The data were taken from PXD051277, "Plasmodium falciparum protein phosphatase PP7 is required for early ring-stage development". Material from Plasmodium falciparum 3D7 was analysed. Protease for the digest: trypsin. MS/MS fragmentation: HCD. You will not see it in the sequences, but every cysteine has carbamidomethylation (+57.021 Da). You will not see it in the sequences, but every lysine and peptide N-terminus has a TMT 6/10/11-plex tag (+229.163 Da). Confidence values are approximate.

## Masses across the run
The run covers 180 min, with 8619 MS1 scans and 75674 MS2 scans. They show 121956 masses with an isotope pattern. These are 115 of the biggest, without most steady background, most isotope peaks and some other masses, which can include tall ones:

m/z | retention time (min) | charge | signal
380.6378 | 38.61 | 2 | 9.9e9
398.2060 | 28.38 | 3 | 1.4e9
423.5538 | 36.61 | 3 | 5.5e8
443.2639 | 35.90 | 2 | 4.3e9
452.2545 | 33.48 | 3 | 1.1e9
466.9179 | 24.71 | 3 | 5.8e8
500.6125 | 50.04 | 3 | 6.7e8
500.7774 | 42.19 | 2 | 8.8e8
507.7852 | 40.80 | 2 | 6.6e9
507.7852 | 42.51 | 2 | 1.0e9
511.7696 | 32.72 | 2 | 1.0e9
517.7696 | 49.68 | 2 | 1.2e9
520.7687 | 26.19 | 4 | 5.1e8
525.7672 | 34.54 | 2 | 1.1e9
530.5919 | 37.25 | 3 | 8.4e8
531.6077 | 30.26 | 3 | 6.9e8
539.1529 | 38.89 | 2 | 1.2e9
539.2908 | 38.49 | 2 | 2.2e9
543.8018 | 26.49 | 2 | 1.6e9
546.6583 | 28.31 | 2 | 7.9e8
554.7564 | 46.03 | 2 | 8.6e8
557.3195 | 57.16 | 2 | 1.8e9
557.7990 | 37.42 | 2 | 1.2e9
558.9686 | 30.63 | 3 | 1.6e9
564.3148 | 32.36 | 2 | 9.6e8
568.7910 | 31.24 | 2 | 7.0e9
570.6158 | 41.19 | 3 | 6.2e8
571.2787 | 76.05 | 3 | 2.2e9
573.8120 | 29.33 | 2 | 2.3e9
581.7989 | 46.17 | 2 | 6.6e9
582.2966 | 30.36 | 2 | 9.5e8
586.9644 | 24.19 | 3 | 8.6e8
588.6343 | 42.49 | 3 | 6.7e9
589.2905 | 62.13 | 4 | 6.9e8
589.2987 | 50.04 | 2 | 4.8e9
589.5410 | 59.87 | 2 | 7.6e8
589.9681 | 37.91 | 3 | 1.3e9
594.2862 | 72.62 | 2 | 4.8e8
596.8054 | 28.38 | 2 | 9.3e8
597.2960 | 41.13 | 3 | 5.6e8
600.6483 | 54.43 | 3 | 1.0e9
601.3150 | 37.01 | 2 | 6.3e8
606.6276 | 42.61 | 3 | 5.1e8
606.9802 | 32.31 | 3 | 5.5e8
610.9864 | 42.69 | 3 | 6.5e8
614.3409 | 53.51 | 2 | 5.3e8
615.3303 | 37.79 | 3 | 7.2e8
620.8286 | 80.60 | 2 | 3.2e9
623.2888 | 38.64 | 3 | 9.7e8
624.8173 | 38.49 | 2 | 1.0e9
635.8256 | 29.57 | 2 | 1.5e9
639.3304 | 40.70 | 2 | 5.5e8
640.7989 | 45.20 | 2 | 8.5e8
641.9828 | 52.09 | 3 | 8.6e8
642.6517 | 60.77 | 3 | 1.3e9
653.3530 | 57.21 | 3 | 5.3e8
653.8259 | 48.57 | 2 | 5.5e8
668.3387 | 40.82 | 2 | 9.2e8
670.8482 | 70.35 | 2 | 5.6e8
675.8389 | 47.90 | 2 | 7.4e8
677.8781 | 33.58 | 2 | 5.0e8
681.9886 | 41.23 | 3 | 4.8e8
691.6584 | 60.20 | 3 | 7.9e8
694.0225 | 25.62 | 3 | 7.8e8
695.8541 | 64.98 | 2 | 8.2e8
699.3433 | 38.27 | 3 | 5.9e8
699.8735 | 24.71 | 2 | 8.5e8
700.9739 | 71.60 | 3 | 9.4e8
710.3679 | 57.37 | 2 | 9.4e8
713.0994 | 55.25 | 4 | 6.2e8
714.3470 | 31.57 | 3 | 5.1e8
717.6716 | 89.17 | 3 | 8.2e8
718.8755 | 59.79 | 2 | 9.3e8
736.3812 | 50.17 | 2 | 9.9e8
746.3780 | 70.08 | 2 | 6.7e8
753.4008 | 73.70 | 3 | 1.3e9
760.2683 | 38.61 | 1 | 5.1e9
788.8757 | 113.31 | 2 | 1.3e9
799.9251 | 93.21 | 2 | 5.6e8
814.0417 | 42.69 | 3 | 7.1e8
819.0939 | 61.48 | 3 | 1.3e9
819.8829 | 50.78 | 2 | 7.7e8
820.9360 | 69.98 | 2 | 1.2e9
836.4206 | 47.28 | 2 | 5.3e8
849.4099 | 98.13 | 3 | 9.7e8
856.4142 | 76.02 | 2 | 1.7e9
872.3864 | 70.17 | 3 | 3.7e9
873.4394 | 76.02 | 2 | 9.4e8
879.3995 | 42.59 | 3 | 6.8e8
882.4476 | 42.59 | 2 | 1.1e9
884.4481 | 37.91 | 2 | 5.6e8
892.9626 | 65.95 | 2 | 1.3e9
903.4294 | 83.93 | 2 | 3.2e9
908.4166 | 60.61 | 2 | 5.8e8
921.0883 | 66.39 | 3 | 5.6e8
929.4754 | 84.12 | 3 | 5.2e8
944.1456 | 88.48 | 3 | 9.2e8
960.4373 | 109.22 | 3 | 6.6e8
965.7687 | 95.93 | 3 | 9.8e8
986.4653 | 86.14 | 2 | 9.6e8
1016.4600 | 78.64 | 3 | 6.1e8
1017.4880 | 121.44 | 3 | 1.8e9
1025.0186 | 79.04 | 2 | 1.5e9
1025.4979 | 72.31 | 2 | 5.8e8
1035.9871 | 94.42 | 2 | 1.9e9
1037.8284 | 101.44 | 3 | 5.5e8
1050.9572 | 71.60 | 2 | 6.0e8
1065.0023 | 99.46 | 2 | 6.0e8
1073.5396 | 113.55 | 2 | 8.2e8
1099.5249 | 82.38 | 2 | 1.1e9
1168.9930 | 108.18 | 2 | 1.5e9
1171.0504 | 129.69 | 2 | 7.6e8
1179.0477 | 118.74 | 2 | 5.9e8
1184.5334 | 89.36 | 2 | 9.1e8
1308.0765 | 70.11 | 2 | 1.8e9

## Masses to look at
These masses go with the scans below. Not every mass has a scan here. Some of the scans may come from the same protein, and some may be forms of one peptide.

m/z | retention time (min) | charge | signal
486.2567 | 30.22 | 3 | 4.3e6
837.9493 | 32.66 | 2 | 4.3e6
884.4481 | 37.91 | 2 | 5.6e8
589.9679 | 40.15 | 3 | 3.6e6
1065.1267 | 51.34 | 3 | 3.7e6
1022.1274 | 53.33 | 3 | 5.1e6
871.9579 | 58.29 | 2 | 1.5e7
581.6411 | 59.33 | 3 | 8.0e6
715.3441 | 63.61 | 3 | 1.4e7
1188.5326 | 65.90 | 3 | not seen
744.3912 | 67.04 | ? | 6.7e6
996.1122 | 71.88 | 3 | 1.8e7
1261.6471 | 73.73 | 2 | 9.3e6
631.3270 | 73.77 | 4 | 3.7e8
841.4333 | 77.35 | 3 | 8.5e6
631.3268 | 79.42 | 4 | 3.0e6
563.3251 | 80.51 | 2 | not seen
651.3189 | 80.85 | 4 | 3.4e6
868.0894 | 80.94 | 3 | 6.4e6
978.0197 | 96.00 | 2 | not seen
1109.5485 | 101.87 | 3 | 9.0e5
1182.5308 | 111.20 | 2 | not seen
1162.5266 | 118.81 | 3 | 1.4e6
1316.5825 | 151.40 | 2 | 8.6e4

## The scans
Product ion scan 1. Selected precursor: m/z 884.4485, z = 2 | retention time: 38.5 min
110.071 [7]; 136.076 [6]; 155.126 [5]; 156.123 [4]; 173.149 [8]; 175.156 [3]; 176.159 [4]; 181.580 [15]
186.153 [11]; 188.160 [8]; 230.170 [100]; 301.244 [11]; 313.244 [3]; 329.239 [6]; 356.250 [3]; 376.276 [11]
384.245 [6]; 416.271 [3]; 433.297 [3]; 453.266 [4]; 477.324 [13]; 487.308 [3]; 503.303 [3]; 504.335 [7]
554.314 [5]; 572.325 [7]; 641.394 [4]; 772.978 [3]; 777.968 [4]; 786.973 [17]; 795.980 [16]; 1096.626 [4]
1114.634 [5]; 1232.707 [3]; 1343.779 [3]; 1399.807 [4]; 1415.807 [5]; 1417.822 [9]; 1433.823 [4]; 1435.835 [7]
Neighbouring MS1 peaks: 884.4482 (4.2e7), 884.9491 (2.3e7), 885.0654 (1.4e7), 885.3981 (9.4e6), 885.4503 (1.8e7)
Fragment matches: 230.170 intact tag; 356.250 a2; 376.276 y1; 384.245 b2; 453.266 b3-H3PO4; 477.324 y2; 554.314 b4-H3PO4
Leading candidate: PGS[Phospho]TKS[Phospho]DTK (prob. 0.75) or PGST[Phospho]KS[Phospho]DTK (prob. 0.10)
These differ only in where the modification sits.

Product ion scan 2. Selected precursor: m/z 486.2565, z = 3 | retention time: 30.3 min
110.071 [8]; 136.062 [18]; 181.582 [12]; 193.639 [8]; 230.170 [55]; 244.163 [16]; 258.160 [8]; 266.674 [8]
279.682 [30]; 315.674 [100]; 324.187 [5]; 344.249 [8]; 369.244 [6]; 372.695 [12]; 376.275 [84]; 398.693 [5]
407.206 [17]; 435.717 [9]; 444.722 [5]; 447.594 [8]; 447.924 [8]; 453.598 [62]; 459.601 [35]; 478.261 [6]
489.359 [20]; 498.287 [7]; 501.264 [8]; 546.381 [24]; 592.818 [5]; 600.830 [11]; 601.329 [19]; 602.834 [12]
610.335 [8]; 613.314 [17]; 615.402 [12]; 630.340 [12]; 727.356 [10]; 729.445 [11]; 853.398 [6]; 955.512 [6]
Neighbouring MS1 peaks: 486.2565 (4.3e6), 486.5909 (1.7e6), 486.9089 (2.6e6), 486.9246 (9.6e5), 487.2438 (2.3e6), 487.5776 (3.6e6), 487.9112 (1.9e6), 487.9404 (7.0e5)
Fragment matches: 193.639 b1^2+; 230.170 intact tag; 258.160 b2^2+; 315.674 b3^2+; 372.695 b4^2+; 376.275 y1; 407.206 b5-H3PO4^2+; 435.717 b6-H3PO4^2+; 453.598 p-H3PO4^3+; 489.359 y2; 498.287 b2-NH3; 546.381 y3; 613.314 b3-NH3; 615.402 y4-H3PO4; 630.340 b3; 727.356 b4-NH3; 729.445 y5-H3PO4
Leading candidate: REDNS[Phospho]GLK (prob. 0.99)

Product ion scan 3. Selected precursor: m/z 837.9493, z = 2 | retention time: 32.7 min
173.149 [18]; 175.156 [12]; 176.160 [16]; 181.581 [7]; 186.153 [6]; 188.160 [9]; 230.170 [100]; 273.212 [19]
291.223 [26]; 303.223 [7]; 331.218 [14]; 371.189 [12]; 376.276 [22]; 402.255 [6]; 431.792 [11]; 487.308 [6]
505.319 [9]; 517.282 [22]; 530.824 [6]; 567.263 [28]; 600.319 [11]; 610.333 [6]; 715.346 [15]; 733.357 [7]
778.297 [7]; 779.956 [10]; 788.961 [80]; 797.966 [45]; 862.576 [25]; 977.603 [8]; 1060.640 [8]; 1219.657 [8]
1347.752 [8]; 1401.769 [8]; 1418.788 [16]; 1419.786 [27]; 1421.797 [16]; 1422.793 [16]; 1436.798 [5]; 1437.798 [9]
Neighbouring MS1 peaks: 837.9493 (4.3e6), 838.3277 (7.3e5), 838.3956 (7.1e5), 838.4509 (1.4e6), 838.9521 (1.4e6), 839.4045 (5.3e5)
Fragment matches: no assignments
Leading candidate: no reliable match

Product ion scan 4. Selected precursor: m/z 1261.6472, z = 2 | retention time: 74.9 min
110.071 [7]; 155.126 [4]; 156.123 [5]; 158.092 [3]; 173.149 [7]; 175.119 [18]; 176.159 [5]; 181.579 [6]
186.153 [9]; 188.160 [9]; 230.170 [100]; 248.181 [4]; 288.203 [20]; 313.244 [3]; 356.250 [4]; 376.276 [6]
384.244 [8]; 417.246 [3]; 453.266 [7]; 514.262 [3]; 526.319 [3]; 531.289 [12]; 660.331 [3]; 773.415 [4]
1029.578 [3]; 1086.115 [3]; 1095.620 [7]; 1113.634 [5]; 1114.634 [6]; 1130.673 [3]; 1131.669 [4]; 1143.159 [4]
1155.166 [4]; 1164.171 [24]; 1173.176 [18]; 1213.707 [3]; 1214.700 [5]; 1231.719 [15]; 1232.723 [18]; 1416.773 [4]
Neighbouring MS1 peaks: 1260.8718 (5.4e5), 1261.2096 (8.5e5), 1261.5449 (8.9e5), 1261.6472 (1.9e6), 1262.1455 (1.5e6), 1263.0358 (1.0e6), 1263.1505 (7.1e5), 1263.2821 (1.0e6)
Fragment matches: 158.092 y1-NH3; 175.119 y1; 230.170 intact tag; 288.203 y2; 356.250 a2; 384.244 b2; 417.246 y3; 453.266 b3-H3PO4; 514.262 y4-NH3; 531.289 y4; 660.331 y5; 773.415 y6; 1130.673 y7; 1131.669 y7 iso1; 1213.707 y8-H2O; 1214.700 y8-NH3; 1231.719 y8; 1232.723 y8 iso1
Leading candidate: PGS[Phospho]TKS[Phospho]DTKLENEIR (prob. 0.40) or PGS[Phospho]T[Phospho]KSDTKLENEIR (prob. 0.30) or PGS[Phospho]TKSDT[Phospho]KLENEIR (prob. 0.20)
These differ only in where the modification sits.

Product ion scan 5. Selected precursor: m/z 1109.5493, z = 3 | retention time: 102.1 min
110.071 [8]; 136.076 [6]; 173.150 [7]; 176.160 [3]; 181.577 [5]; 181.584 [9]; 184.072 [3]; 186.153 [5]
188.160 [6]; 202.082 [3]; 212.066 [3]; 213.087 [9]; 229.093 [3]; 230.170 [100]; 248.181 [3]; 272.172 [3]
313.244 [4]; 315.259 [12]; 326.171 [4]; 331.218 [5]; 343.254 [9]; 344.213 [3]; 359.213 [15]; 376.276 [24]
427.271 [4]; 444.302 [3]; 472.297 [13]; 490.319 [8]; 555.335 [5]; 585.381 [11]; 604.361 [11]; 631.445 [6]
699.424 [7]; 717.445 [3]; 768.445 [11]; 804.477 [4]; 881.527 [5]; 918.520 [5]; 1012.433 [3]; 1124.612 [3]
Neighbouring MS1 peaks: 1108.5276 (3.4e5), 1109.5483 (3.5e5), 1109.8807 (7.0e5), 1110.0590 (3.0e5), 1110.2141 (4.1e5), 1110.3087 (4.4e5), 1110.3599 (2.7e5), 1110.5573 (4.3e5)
Fragment matches: 230.170 intact tag; 331.218 a1; 359.213 b1; 376.276 y1; 444.302 a2; 472.297 b2; 490.319 y2; 585.381 b3; 604.361 y3; 699.424 b4; 717.445 y4; 768.445 b5-H3PO4; 804.477 y5; 881.527 b6-H3PO4; 918.520 y6; 1124.612 b8-H3PO4
Leading candidate: EIINS[Phospho]IENVSETNNNNSNINSINNK (prob. 0.80) or EIINSIENVSETNNNNS[Phospho]NINSINNK (prob. 0.10) or EIINSIENVS[Phospho]ETNNNNSNINSINNK (prob. 0.05)
These differ only in where the modification sits.

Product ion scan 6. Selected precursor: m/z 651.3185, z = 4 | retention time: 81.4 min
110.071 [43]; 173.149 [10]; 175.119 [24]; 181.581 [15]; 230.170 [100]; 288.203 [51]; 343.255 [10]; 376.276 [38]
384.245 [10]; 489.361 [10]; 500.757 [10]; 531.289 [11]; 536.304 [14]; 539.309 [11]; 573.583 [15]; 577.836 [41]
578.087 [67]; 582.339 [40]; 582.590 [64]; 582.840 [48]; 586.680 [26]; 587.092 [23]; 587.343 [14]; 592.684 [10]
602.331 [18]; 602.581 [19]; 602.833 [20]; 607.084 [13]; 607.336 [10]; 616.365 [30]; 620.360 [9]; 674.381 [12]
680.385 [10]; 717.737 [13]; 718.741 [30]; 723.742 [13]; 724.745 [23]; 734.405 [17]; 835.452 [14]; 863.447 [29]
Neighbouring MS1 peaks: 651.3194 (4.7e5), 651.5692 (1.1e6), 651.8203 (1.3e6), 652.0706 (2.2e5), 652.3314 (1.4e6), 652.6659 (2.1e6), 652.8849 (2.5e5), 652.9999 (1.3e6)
Fragment matches: 175.119 y1; 230.170 intact tag; 288.203 y2; 384.245 b2; 531.289 y4; 616.365 y8^2+
Leading candidate: PGS[Phospho]T[Phospho]KS[Phospho]DTKLENEIR (prob. 0.60) or PGS[Phospho]TKS[Phospho]DT[Phospho]KLENEIR (prob. 0.05)
These differ only in where the modification sits.

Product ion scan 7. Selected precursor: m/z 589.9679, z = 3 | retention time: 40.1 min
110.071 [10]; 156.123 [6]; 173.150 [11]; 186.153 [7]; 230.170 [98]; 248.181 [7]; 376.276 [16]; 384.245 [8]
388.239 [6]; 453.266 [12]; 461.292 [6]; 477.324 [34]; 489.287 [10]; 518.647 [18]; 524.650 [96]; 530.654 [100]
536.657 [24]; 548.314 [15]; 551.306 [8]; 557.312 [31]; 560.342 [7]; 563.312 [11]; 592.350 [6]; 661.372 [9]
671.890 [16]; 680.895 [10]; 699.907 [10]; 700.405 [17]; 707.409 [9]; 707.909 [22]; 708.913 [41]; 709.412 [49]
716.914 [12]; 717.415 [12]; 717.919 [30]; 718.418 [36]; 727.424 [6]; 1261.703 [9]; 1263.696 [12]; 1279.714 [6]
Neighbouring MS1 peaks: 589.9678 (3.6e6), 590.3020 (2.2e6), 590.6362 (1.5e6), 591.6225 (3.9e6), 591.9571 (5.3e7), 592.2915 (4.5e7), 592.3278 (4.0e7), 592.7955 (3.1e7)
Fragment matches: 230.170 intact tag; 376.276 y1; 384.245 b2; 453.266 b3-H3PO4; 477.324 y2; 557.312 p-H3PO4^3+; 560.342 y6-H3PO4^2+; 592.350 y3; 661.372 y4-H3PO4
Leading candidate: PGS[Phospho]TKS[Phospho]DTK (prob. 0.70) or PGS[Phospho]T[Phospho]KSDTK (prob. 0.15)
These differ only in where the modification sits.

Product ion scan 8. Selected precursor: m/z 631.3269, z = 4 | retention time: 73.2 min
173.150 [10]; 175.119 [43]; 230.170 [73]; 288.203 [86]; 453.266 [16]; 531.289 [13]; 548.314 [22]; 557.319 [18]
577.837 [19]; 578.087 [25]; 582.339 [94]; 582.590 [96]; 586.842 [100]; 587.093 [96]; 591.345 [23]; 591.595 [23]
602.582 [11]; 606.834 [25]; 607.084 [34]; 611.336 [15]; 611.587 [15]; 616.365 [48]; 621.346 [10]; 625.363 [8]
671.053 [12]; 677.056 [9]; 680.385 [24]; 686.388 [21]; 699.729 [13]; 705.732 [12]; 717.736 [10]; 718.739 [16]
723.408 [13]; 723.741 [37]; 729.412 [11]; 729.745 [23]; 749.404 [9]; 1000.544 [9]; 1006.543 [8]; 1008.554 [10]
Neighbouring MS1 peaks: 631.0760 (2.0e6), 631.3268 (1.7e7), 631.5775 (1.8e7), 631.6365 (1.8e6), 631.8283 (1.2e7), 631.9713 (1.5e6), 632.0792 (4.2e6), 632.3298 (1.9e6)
Fragment matches: 175.119 y1; 230.170 intact tag; 288.203 y2; 453.266 b3-H3PO4; 531.289 y4; 557.319 y7-NH3^2+; 606.834 p-H3PO4^4+; 607.084 p-H3PO4^4+ iso1; 616.365 y8^2+
Leading candidate: PGS[Phospho]TKS[Phospho]DTKLENEIR (prob. 0.35) or PGS[Phospho]T[Phospho]KSDTKLENEIR (prob. 0.30) or PGS[Phospho]TKSDT[Phospho]KLENEIR (prob. 0.15)
These differ only in where the modification sits.

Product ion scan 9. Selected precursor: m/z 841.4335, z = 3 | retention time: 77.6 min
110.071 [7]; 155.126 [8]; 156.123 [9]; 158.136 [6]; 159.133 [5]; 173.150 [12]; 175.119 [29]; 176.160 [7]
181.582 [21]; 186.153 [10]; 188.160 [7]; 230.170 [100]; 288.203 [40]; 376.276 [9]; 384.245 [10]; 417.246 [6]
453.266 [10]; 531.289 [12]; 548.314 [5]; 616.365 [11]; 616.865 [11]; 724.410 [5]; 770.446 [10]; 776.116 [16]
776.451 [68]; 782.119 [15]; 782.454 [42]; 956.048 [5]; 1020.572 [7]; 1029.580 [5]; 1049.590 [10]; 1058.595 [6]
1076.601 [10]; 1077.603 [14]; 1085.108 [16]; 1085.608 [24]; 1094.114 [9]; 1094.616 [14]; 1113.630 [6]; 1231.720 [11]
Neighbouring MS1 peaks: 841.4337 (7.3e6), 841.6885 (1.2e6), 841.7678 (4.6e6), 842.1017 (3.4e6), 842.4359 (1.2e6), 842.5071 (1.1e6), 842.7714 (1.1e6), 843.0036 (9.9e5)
Fragment matches: 175.119 y1; 230.170 intact tag; 288.203 y2; 384.245 b2; 417.246 y3; 453.266 b3-H3PO4; 531.289 y4; 616.365 y8^2+; 616.865 y8^2+ iso1; 1231.720 y8
Leading candidate: PGS[Phospho]TKS[Phospho]DTKLENEIR (prob. 0.55) or PGS[Phospho]T[Phospho]KSDTKLENEIR (prob. 0.35) or PGST[Phospho]KS[Phospho]DTKLENEIR (prob. 0.05)
These differ only in where the modification sits.

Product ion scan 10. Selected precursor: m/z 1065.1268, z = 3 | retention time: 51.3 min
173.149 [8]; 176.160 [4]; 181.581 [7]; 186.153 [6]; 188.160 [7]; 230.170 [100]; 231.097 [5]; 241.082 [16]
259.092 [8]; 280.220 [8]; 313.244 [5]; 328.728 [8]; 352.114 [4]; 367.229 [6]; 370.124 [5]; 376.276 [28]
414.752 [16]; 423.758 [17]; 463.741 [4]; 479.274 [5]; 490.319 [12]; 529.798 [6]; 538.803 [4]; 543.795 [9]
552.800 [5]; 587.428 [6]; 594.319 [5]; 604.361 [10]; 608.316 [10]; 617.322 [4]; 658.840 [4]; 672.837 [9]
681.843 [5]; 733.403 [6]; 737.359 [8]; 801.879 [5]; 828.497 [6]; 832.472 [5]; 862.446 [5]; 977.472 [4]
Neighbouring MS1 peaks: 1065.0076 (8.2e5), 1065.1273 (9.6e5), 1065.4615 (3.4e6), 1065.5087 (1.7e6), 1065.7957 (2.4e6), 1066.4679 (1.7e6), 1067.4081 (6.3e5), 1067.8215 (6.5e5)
Fragment matches: 230.170 intact tag; 328.728 b2-H3PO4^2+; 376.276 y1; 414.752 b4-H3PO4^2+; 463.741 b4^2+; 479.274 b5-H3PO4^2+; 490.319 y2; 543.795 b6-H3PO4^2+; 587.428 b1; 604.361 y3; 608.316 b7-H3PO4^2+; 672.837 b8-H3PO4^2+; 733.403 y4; 737.359 b9-H3PO4^2+; 801.879 b10-H3PO4^2+; 828.497 b4-H3PO4; 862.446 y5; 977.472 y6
Leading candidate: KS[Phospho]GDEEEEEEEEEEDEENNK (prob. 0.99)

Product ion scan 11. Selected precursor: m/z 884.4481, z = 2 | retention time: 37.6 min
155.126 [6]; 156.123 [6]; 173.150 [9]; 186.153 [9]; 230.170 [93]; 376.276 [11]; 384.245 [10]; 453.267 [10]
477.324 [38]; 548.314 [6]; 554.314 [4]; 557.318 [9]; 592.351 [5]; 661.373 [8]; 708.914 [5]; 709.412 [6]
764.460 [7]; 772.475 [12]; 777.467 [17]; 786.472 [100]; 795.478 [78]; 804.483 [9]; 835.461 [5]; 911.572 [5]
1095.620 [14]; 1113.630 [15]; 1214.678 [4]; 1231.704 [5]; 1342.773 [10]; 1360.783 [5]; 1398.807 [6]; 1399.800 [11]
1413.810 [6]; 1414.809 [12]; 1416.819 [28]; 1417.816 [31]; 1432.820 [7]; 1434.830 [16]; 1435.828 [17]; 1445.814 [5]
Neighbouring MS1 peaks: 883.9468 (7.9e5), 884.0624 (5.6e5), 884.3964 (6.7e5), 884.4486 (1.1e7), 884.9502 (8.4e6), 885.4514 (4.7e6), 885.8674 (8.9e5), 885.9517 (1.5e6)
Fragment matches: 230.170 intact tag; 376.276 y1; 384.245 b2; 453.267 b3-H3PO4; 477.324 y2; 554.314 b4-H3PO4; 592.351 y3; 661.373 y4-H3PO4; 835.461 p-H3PO4^2+; 911.572 b5-H3PO4
Leading candidate: PGS[Phospho]TKS[Phospho]DTK (prob. 0.80) or PGST[Phospho]KS[Phospho]DTK (prob. 0.10)
These differ only in where the modification sits.

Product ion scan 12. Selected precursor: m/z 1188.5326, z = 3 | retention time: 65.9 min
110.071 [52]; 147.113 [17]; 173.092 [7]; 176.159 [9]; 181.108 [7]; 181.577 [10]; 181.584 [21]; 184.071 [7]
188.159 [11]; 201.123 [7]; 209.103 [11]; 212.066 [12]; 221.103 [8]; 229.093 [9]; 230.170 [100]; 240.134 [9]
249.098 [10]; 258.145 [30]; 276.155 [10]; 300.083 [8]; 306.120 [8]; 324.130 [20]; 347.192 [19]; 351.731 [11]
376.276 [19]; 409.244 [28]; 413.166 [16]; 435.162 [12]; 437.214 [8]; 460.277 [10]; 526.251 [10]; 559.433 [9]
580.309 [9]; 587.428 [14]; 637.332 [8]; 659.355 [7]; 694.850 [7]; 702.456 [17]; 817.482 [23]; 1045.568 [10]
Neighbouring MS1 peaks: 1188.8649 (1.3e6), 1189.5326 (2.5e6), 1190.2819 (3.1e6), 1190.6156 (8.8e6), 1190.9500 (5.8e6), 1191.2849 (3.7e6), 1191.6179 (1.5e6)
Fragment matches: no assignments
Leading candidate: unknown

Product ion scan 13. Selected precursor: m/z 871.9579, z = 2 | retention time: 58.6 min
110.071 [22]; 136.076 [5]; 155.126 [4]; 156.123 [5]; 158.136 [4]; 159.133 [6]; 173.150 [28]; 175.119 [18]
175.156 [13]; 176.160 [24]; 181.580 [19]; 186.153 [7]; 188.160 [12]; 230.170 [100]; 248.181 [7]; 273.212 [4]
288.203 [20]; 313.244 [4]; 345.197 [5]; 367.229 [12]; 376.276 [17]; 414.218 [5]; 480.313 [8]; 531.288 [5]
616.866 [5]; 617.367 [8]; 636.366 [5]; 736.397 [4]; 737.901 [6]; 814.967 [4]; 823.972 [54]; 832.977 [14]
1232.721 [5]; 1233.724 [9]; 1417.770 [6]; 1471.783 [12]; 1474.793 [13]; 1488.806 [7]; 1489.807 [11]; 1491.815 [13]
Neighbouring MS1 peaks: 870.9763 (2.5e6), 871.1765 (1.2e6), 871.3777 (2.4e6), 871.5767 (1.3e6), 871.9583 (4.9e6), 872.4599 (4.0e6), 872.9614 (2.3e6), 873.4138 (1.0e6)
Fragment matches: 175.119 y1; 230.170 intact tag; 288.203 y2; 414.218 b2-H3PO4; 531.288 y4
Leading candidate: S[Phospho]DTKLENEIR (prob. 0.80) or SDT[Phospho]KLENEIR (prob. 0.10)
These differ only in where the modification sits.

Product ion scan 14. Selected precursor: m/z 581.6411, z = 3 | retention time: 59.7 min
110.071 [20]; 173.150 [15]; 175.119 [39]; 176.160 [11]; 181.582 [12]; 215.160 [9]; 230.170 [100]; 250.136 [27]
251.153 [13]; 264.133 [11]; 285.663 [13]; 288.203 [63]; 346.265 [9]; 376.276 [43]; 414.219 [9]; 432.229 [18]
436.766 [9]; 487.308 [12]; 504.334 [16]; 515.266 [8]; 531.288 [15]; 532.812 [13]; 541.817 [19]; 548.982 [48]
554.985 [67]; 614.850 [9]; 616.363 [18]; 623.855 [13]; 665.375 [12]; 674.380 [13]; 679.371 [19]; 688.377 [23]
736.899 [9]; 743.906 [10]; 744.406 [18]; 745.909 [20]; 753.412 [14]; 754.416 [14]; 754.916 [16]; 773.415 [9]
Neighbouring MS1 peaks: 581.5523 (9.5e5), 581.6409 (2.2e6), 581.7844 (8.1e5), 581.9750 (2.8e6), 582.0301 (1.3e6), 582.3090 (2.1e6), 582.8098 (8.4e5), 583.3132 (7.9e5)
Fragment matches: 175.119 y1; 230.170 intact tag; 288.203 y2; 414.219 b2-H3PO4; 436.766 b4-H3PO4^2+; 515.266 b3-H3PO4; 531.288 y4; 548.982 p-H3PO4^3+; 614.850 b7-H3PO4^2+; 616.363 y8^2+; 679.371 b8-H3PO4^2+; 773.415 y6
Leading candidate: S[Phospho]DTKLENEIR (prob. 0.75) or SDT[Phospho]KLENEIR (prob. 0.20)
These differ only in where the modification sits.

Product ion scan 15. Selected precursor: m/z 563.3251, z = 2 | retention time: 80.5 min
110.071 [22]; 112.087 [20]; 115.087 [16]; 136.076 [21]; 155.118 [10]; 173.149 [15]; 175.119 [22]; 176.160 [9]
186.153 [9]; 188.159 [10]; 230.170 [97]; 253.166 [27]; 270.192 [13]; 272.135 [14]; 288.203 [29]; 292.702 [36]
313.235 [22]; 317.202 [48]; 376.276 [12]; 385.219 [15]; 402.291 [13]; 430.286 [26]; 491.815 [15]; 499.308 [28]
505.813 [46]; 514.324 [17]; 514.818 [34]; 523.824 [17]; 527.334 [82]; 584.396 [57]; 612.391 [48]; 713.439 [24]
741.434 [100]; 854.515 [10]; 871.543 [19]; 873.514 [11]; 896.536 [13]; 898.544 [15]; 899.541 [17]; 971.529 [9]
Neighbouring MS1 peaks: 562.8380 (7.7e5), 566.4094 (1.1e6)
Fragment matches: no assignments
Leading candidate: no peptide assigned

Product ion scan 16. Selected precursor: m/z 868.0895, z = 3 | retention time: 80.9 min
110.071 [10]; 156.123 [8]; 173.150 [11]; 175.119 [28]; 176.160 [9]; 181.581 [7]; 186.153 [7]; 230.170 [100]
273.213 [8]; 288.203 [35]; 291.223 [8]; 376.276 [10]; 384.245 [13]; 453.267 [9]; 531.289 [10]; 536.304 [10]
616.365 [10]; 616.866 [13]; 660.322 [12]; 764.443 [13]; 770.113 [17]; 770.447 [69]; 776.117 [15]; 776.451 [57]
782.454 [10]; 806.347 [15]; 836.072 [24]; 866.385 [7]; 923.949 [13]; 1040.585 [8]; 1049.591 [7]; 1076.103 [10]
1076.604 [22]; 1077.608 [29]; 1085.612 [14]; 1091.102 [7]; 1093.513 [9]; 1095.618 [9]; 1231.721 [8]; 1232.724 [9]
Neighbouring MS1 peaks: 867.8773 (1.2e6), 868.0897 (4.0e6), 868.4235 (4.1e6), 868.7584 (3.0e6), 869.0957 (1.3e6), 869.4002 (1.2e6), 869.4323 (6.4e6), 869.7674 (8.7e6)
Fragment matches: 175.119 y1; 230.170 intact tag; 288.203 y2; 384.245 b2; 453.267 b3-H3PO4; 531.289 y4; 616.365 y8^2+; 616.866 y8^2+ iso1; 1093.513 b12^2+; 1231.721 y8; 1232.724 y8 iso1
Leading candidate: PGS[Phospho]T[Phospho]KS[Phospho]DTKLENEIR (prob. 0.98)

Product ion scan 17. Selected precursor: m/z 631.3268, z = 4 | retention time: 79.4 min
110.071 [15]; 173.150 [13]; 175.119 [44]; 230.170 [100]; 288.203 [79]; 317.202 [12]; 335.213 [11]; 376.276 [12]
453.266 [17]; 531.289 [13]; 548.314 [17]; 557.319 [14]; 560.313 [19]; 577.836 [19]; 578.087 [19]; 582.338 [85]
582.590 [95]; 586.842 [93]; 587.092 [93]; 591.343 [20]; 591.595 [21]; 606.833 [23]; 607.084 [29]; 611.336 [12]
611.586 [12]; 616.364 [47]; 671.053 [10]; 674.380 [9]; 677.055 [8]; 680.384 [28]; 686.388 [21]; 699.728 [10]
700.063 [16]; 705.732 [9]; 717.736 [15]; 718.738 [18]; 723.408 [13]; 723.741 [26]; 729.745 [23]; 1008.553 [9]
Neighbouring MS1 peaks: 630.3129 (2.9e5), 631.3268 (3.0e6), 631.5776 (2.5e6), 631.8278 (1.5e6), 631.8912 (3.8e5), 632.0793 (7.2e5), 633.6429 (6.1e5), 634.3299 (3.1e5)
Fragment matches: 175.119 y1; 230.170 intact tag; 288.203 y2; 453.266 b3-H3PO4; 531.289 y4; 557.319 y7-NH3^2+; 606.833 p-H3PO4^4+; 607.084 p-H3PO4^4+ iso1; 616.364 y8^2+
Leading candidate: PGS[Phospho]TKS[Phospho]DTKLENEIR (prob. 0.40) or PGS[Phospho]T[Phospho]KSDTKLENEIR (prob. 0.30) or PGS[Phospho]TKSDT[Phospho]KLENEIR (prob. 0.10)
These differ only in where the modification sits.

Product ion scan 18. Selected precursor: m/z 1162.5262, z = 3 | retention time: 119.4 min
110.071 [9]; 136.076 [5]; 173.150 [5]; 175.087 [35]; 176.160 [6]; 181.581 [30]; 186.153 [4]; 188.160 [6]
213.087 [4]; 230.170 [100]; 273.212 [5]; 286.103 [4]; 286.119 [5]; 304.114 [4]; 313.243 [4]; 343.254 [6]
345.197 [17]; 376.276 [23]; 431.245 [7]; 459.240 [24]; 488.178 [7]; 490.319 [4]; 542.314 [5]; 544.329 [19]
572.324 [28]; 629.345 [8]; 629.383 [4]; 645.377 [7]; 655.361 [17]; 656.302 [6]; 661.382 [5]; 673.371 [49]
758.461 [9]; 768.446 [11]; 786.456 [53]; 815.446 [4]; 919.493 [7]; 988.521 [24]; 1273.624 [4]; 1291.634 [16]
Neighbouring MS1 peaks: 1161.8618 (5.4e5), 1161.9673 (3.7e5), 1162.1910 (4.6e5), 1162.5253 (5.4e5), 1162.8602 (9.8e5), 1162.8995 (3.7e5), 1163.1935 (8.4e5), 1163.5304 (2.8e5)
Fragment matches: no assignments
Leading candidate: no peptide assigned

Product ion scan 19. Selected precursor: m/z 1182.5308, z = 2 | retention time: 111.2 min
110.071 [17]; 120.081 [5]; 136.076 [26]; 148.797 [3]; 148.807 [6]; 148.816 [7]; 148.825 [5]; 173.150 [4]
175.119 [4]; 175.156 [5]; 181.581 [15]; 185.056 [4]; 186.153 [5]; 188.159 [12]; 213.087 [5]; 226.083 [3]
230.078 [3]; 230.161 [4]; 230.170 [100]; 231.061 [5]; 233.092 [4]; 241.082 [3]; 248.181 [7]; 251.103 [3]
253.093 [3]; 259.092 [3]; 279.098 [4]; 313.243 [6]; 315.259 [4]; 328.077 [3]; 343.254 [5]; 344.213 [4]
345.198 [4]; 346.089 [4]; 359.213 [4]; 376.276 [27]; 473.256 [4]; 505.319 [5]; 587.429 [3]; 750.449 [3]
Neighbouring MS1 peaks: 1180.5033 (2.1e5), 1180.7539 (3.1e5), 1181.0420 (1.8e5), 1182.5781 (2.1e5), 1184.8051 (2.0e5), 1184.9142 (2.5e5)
Fragment matches: no assignments
Leading candidate: not identified

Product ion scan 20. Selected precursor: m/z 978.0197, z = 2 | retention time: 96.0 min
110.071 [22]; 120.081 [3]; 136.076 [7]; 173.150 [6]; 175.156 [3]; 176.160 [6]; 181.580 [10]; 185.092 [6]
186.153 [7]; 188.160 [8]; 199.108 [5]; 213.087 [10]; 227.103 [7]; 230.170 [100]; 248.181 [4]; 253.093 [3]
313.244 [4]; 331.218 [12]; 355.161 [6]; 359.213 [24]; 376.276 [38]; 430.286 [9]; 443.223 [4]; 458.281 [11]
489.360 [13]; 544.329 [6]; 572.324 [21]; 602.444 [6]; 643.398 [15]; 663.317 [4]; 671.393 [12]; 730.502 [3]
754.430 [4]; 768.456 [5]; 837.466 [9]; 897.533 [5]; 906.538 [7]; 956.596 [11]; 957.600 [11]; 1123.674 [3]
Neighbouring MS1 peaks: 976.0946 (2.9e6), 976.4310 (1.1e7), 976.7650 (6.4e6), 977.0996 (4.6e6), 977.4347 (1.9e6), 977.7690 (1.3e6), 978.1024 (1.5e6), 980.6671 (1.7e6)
Fragment matches: 230.170 intact tag; 331.218 a1; 355.161 internal PEQ; 359.213 b1; 376.276 y1; 430.286 a2; 458.281 b2; 489.360 y2; 544.329 a3; 572.324 b3; 602.444 y3; 643.398 a4; 671.393 b4; 730.502 y4; 754.430 b5-CH4SO; 956.596 y6; 957.600 y6 iso1
Leading candidate: EVNVM[Oxidation]T[Phospho]PEQILK (prob. 0.99)

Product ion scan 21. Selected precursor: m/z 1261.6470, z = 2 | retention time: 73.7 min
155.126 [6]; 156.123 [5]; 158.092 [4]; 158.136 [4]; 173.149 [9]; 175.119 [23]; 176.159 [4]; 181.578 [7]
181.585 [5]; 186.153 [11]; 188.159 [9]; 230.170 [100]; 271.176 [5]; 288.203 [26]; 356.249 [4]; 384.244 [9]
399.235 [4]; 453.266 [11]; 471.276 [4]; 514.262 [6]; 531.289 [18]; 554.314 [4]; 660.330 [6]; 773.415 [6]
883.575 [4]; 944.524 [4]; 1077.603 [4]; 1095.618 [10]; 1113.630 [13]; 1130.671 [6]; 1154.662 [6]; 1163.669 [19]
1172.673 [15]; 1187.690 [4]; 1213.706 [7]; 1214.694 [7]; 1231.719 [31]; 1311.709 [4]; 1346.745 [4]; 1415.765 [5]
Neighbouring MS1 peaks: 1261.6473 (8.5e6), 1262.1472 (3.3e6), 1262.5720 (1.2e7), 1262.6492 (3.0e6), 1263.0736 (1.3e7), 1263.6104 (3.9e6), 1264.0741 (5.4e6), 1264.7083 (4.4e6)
Relative to scan 16, this peptide measures about 79.97 Da lighter. Shared peaks include that scan's b2, y1, y2, y4 and y8.
Fragment matches: 158.092 y1-NH3; 175.119 y1; 230.170 intact tag; 271.176 y2-NH3; 288.203 y2; 356.249 a2; 384.244 b2; 399.235 y3-H2O; 453.266 b3-H2O; 471.276 b3; 514.262 y4-NH3; 531.289 y4; 554.314 b4-H3PO4; 660.330 y5; 773.415 y6; 1130.671 y7; 1213.706 y8-H2O; 1214.694 y8-NH3; 1231.719 y8; 1346.745 y9; 1415.765 y10-H3PO4
Leading candidate: PGST[Phospho]KS[Phospho]DTKLENEIR (prob. 0.50) or PGS[Phospho]TKS[Phospho]DTKLENEIR (prob. 0.30) or PGST[Phospho]KSDT[Phospho]KLENEIR (prob. 0.10)
These differ only in where the modification sits.

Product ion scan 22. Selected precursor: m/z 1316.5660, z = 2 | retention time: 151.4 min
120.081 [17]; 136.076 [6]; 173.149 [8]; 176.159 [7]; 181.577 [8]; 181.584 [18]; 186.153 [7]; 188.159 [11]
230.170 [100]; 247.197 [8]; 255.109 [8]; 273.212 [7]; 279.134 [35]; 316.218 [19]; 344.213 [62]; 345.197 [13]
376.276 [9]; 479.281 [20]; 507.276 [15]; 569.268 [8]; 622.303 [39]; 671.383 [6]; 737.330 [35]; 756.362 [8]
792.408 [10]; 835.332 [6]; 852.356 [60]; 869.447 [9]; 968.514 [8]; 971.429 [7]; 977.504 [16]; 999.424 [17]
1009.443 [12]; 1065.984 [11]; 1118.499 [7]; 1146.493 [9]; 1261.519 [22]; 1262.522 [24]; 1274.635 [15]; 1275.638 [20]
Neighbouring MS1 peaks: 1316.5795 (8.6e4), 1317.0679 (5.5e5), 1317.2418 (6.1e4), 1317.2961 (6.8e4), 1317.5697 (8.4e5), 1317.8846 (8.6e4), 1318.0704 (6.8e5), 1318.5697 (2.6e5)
Fragment matches: no assignments
Leading candidate: unassigned

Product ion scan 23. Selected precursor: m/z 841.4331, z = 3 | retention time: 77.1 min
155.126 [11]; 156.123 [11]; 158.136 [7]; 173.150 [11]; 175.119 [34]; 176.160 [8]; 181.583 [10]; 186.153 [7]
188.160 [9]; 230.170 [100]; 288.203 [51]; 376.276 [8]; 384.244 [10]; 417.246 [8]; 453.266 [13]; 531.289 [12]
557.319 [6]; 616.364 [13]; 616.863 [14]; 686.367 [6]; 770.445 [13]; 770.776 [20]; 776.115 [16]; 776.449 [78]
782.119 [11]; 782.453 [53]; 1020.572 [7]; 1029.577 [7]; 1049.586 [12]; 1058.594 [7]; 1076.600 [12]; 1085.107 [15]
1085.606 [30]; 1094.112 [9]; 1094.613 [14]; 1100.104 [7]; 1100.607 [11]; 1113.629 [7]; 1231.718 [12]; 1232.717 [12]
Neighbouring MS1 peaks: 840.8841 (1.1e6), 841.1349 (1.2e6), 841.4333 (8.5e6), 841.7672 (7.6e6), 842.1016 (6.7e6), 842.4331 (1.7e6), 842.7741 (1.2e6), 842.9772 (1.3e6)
Against scan 16, this peptide measures about 79.97 Da lighter. The peaks in common include that scan's b2, y1, y2, y4, y8 and y8^2+.
Fragment matches: 175.119 y1; 230.170 intact tag; 288.203 y2; 384.244 b2; 417.246 y3; 453.266 b3-H3PO4; 531.289 y4; 616.364 y8^2+; 616.863 y8^2+ iso1; 1231.718 y8; 1232.717 y8 iso1
Leading candidate: PGS[Phospho]TKS[Phospho]DTKLENEIR (prob. 0.55) or PGS[Phospho]T[Phospho]KSDTKLENEIR (prob. 0.35)
These differ only in where the modification sits.

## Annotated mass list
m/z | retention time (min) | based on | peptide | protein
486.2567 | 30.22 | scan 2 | REDNS[Phospho]GLK | ALBA2
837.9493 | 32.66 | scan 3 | unassigned | -
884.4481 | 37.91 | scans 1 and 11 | PGS[Phospho]TKS[Phospho]DTK (site uncertain) | ALBA2
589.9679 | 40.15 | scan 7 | PGS[Phospho]TKS[Phospho]DTK (site uncertain) | ALBA2
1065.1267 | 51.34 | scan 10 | KS[Phospho]GDEEEEEEEEEEDEENNK | ALBA2
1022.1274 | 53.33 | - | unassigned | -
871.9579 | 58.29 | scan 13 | S[Phospho]DTKLENEIR (site uncertain) | ALBA2
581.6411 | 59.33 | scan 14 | S[Phospho]DTKLENEIR (site uncertain) | ALBA2
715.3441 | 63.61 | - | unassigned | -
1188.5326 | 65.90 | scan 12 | unassigned | -
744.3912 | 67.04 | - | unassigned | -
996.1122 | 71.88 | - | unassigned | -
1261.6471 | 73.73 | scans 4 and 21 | PGST[Phospho]KS[Phospho]DTKLENEIR (site uncertain) | ALBA2
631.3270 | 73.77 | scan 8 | PGS[Phospho]TKS[Phospho]DTKLENEIR (only a guess) | ALBA2, if the peptide is right
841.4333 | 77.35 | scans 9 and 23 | PGS[Phospho]TKS[Phospho]DTKLENEIR (site uncertain) | ALBA2
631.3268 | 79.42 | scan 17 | PGS[Phospho]TKS[Phospho]DTKLENEIR (site uncertain) | ALBA2
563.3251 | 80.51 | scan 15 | unassigned | -
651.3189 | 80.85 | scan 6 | PGS[Phospho]T[Phospho]KS[Phospho]DTKLENEIR (uncertain) | ALBA2, if the peptide is right
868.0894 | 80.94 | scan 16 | PGS[Phospho]T[Phospho]KS[Phospho]DTKLENEIR | ALBA2
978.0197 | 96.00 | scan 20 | EVNVM[Oxidation]T[Phospho]PEQILK | ALBA2
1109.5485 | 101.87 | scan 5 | EIINS[Phospho]IENVSETNNNNSNINSINNK (site uncertain) | Uncharacterized protein (C0H5L6)
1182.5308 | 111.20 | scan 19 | unassigned | -
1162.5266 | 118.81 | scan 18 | unassigned | -
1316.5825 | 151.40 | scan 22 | unassigned | -

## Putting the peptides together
- Scans 1, 2, 4, 7, 9, 10, 11, 13, 14, 16, 17, 20, 21 and 23: 6 peptides of DNA/RNA-binding protein ALBA2 (ALBA2, Q8IDN4). These scans cover residues 2-16, 81-88, 97-116 and 160-171 of its 211 residues. Scans 6 and 8 may belong here too.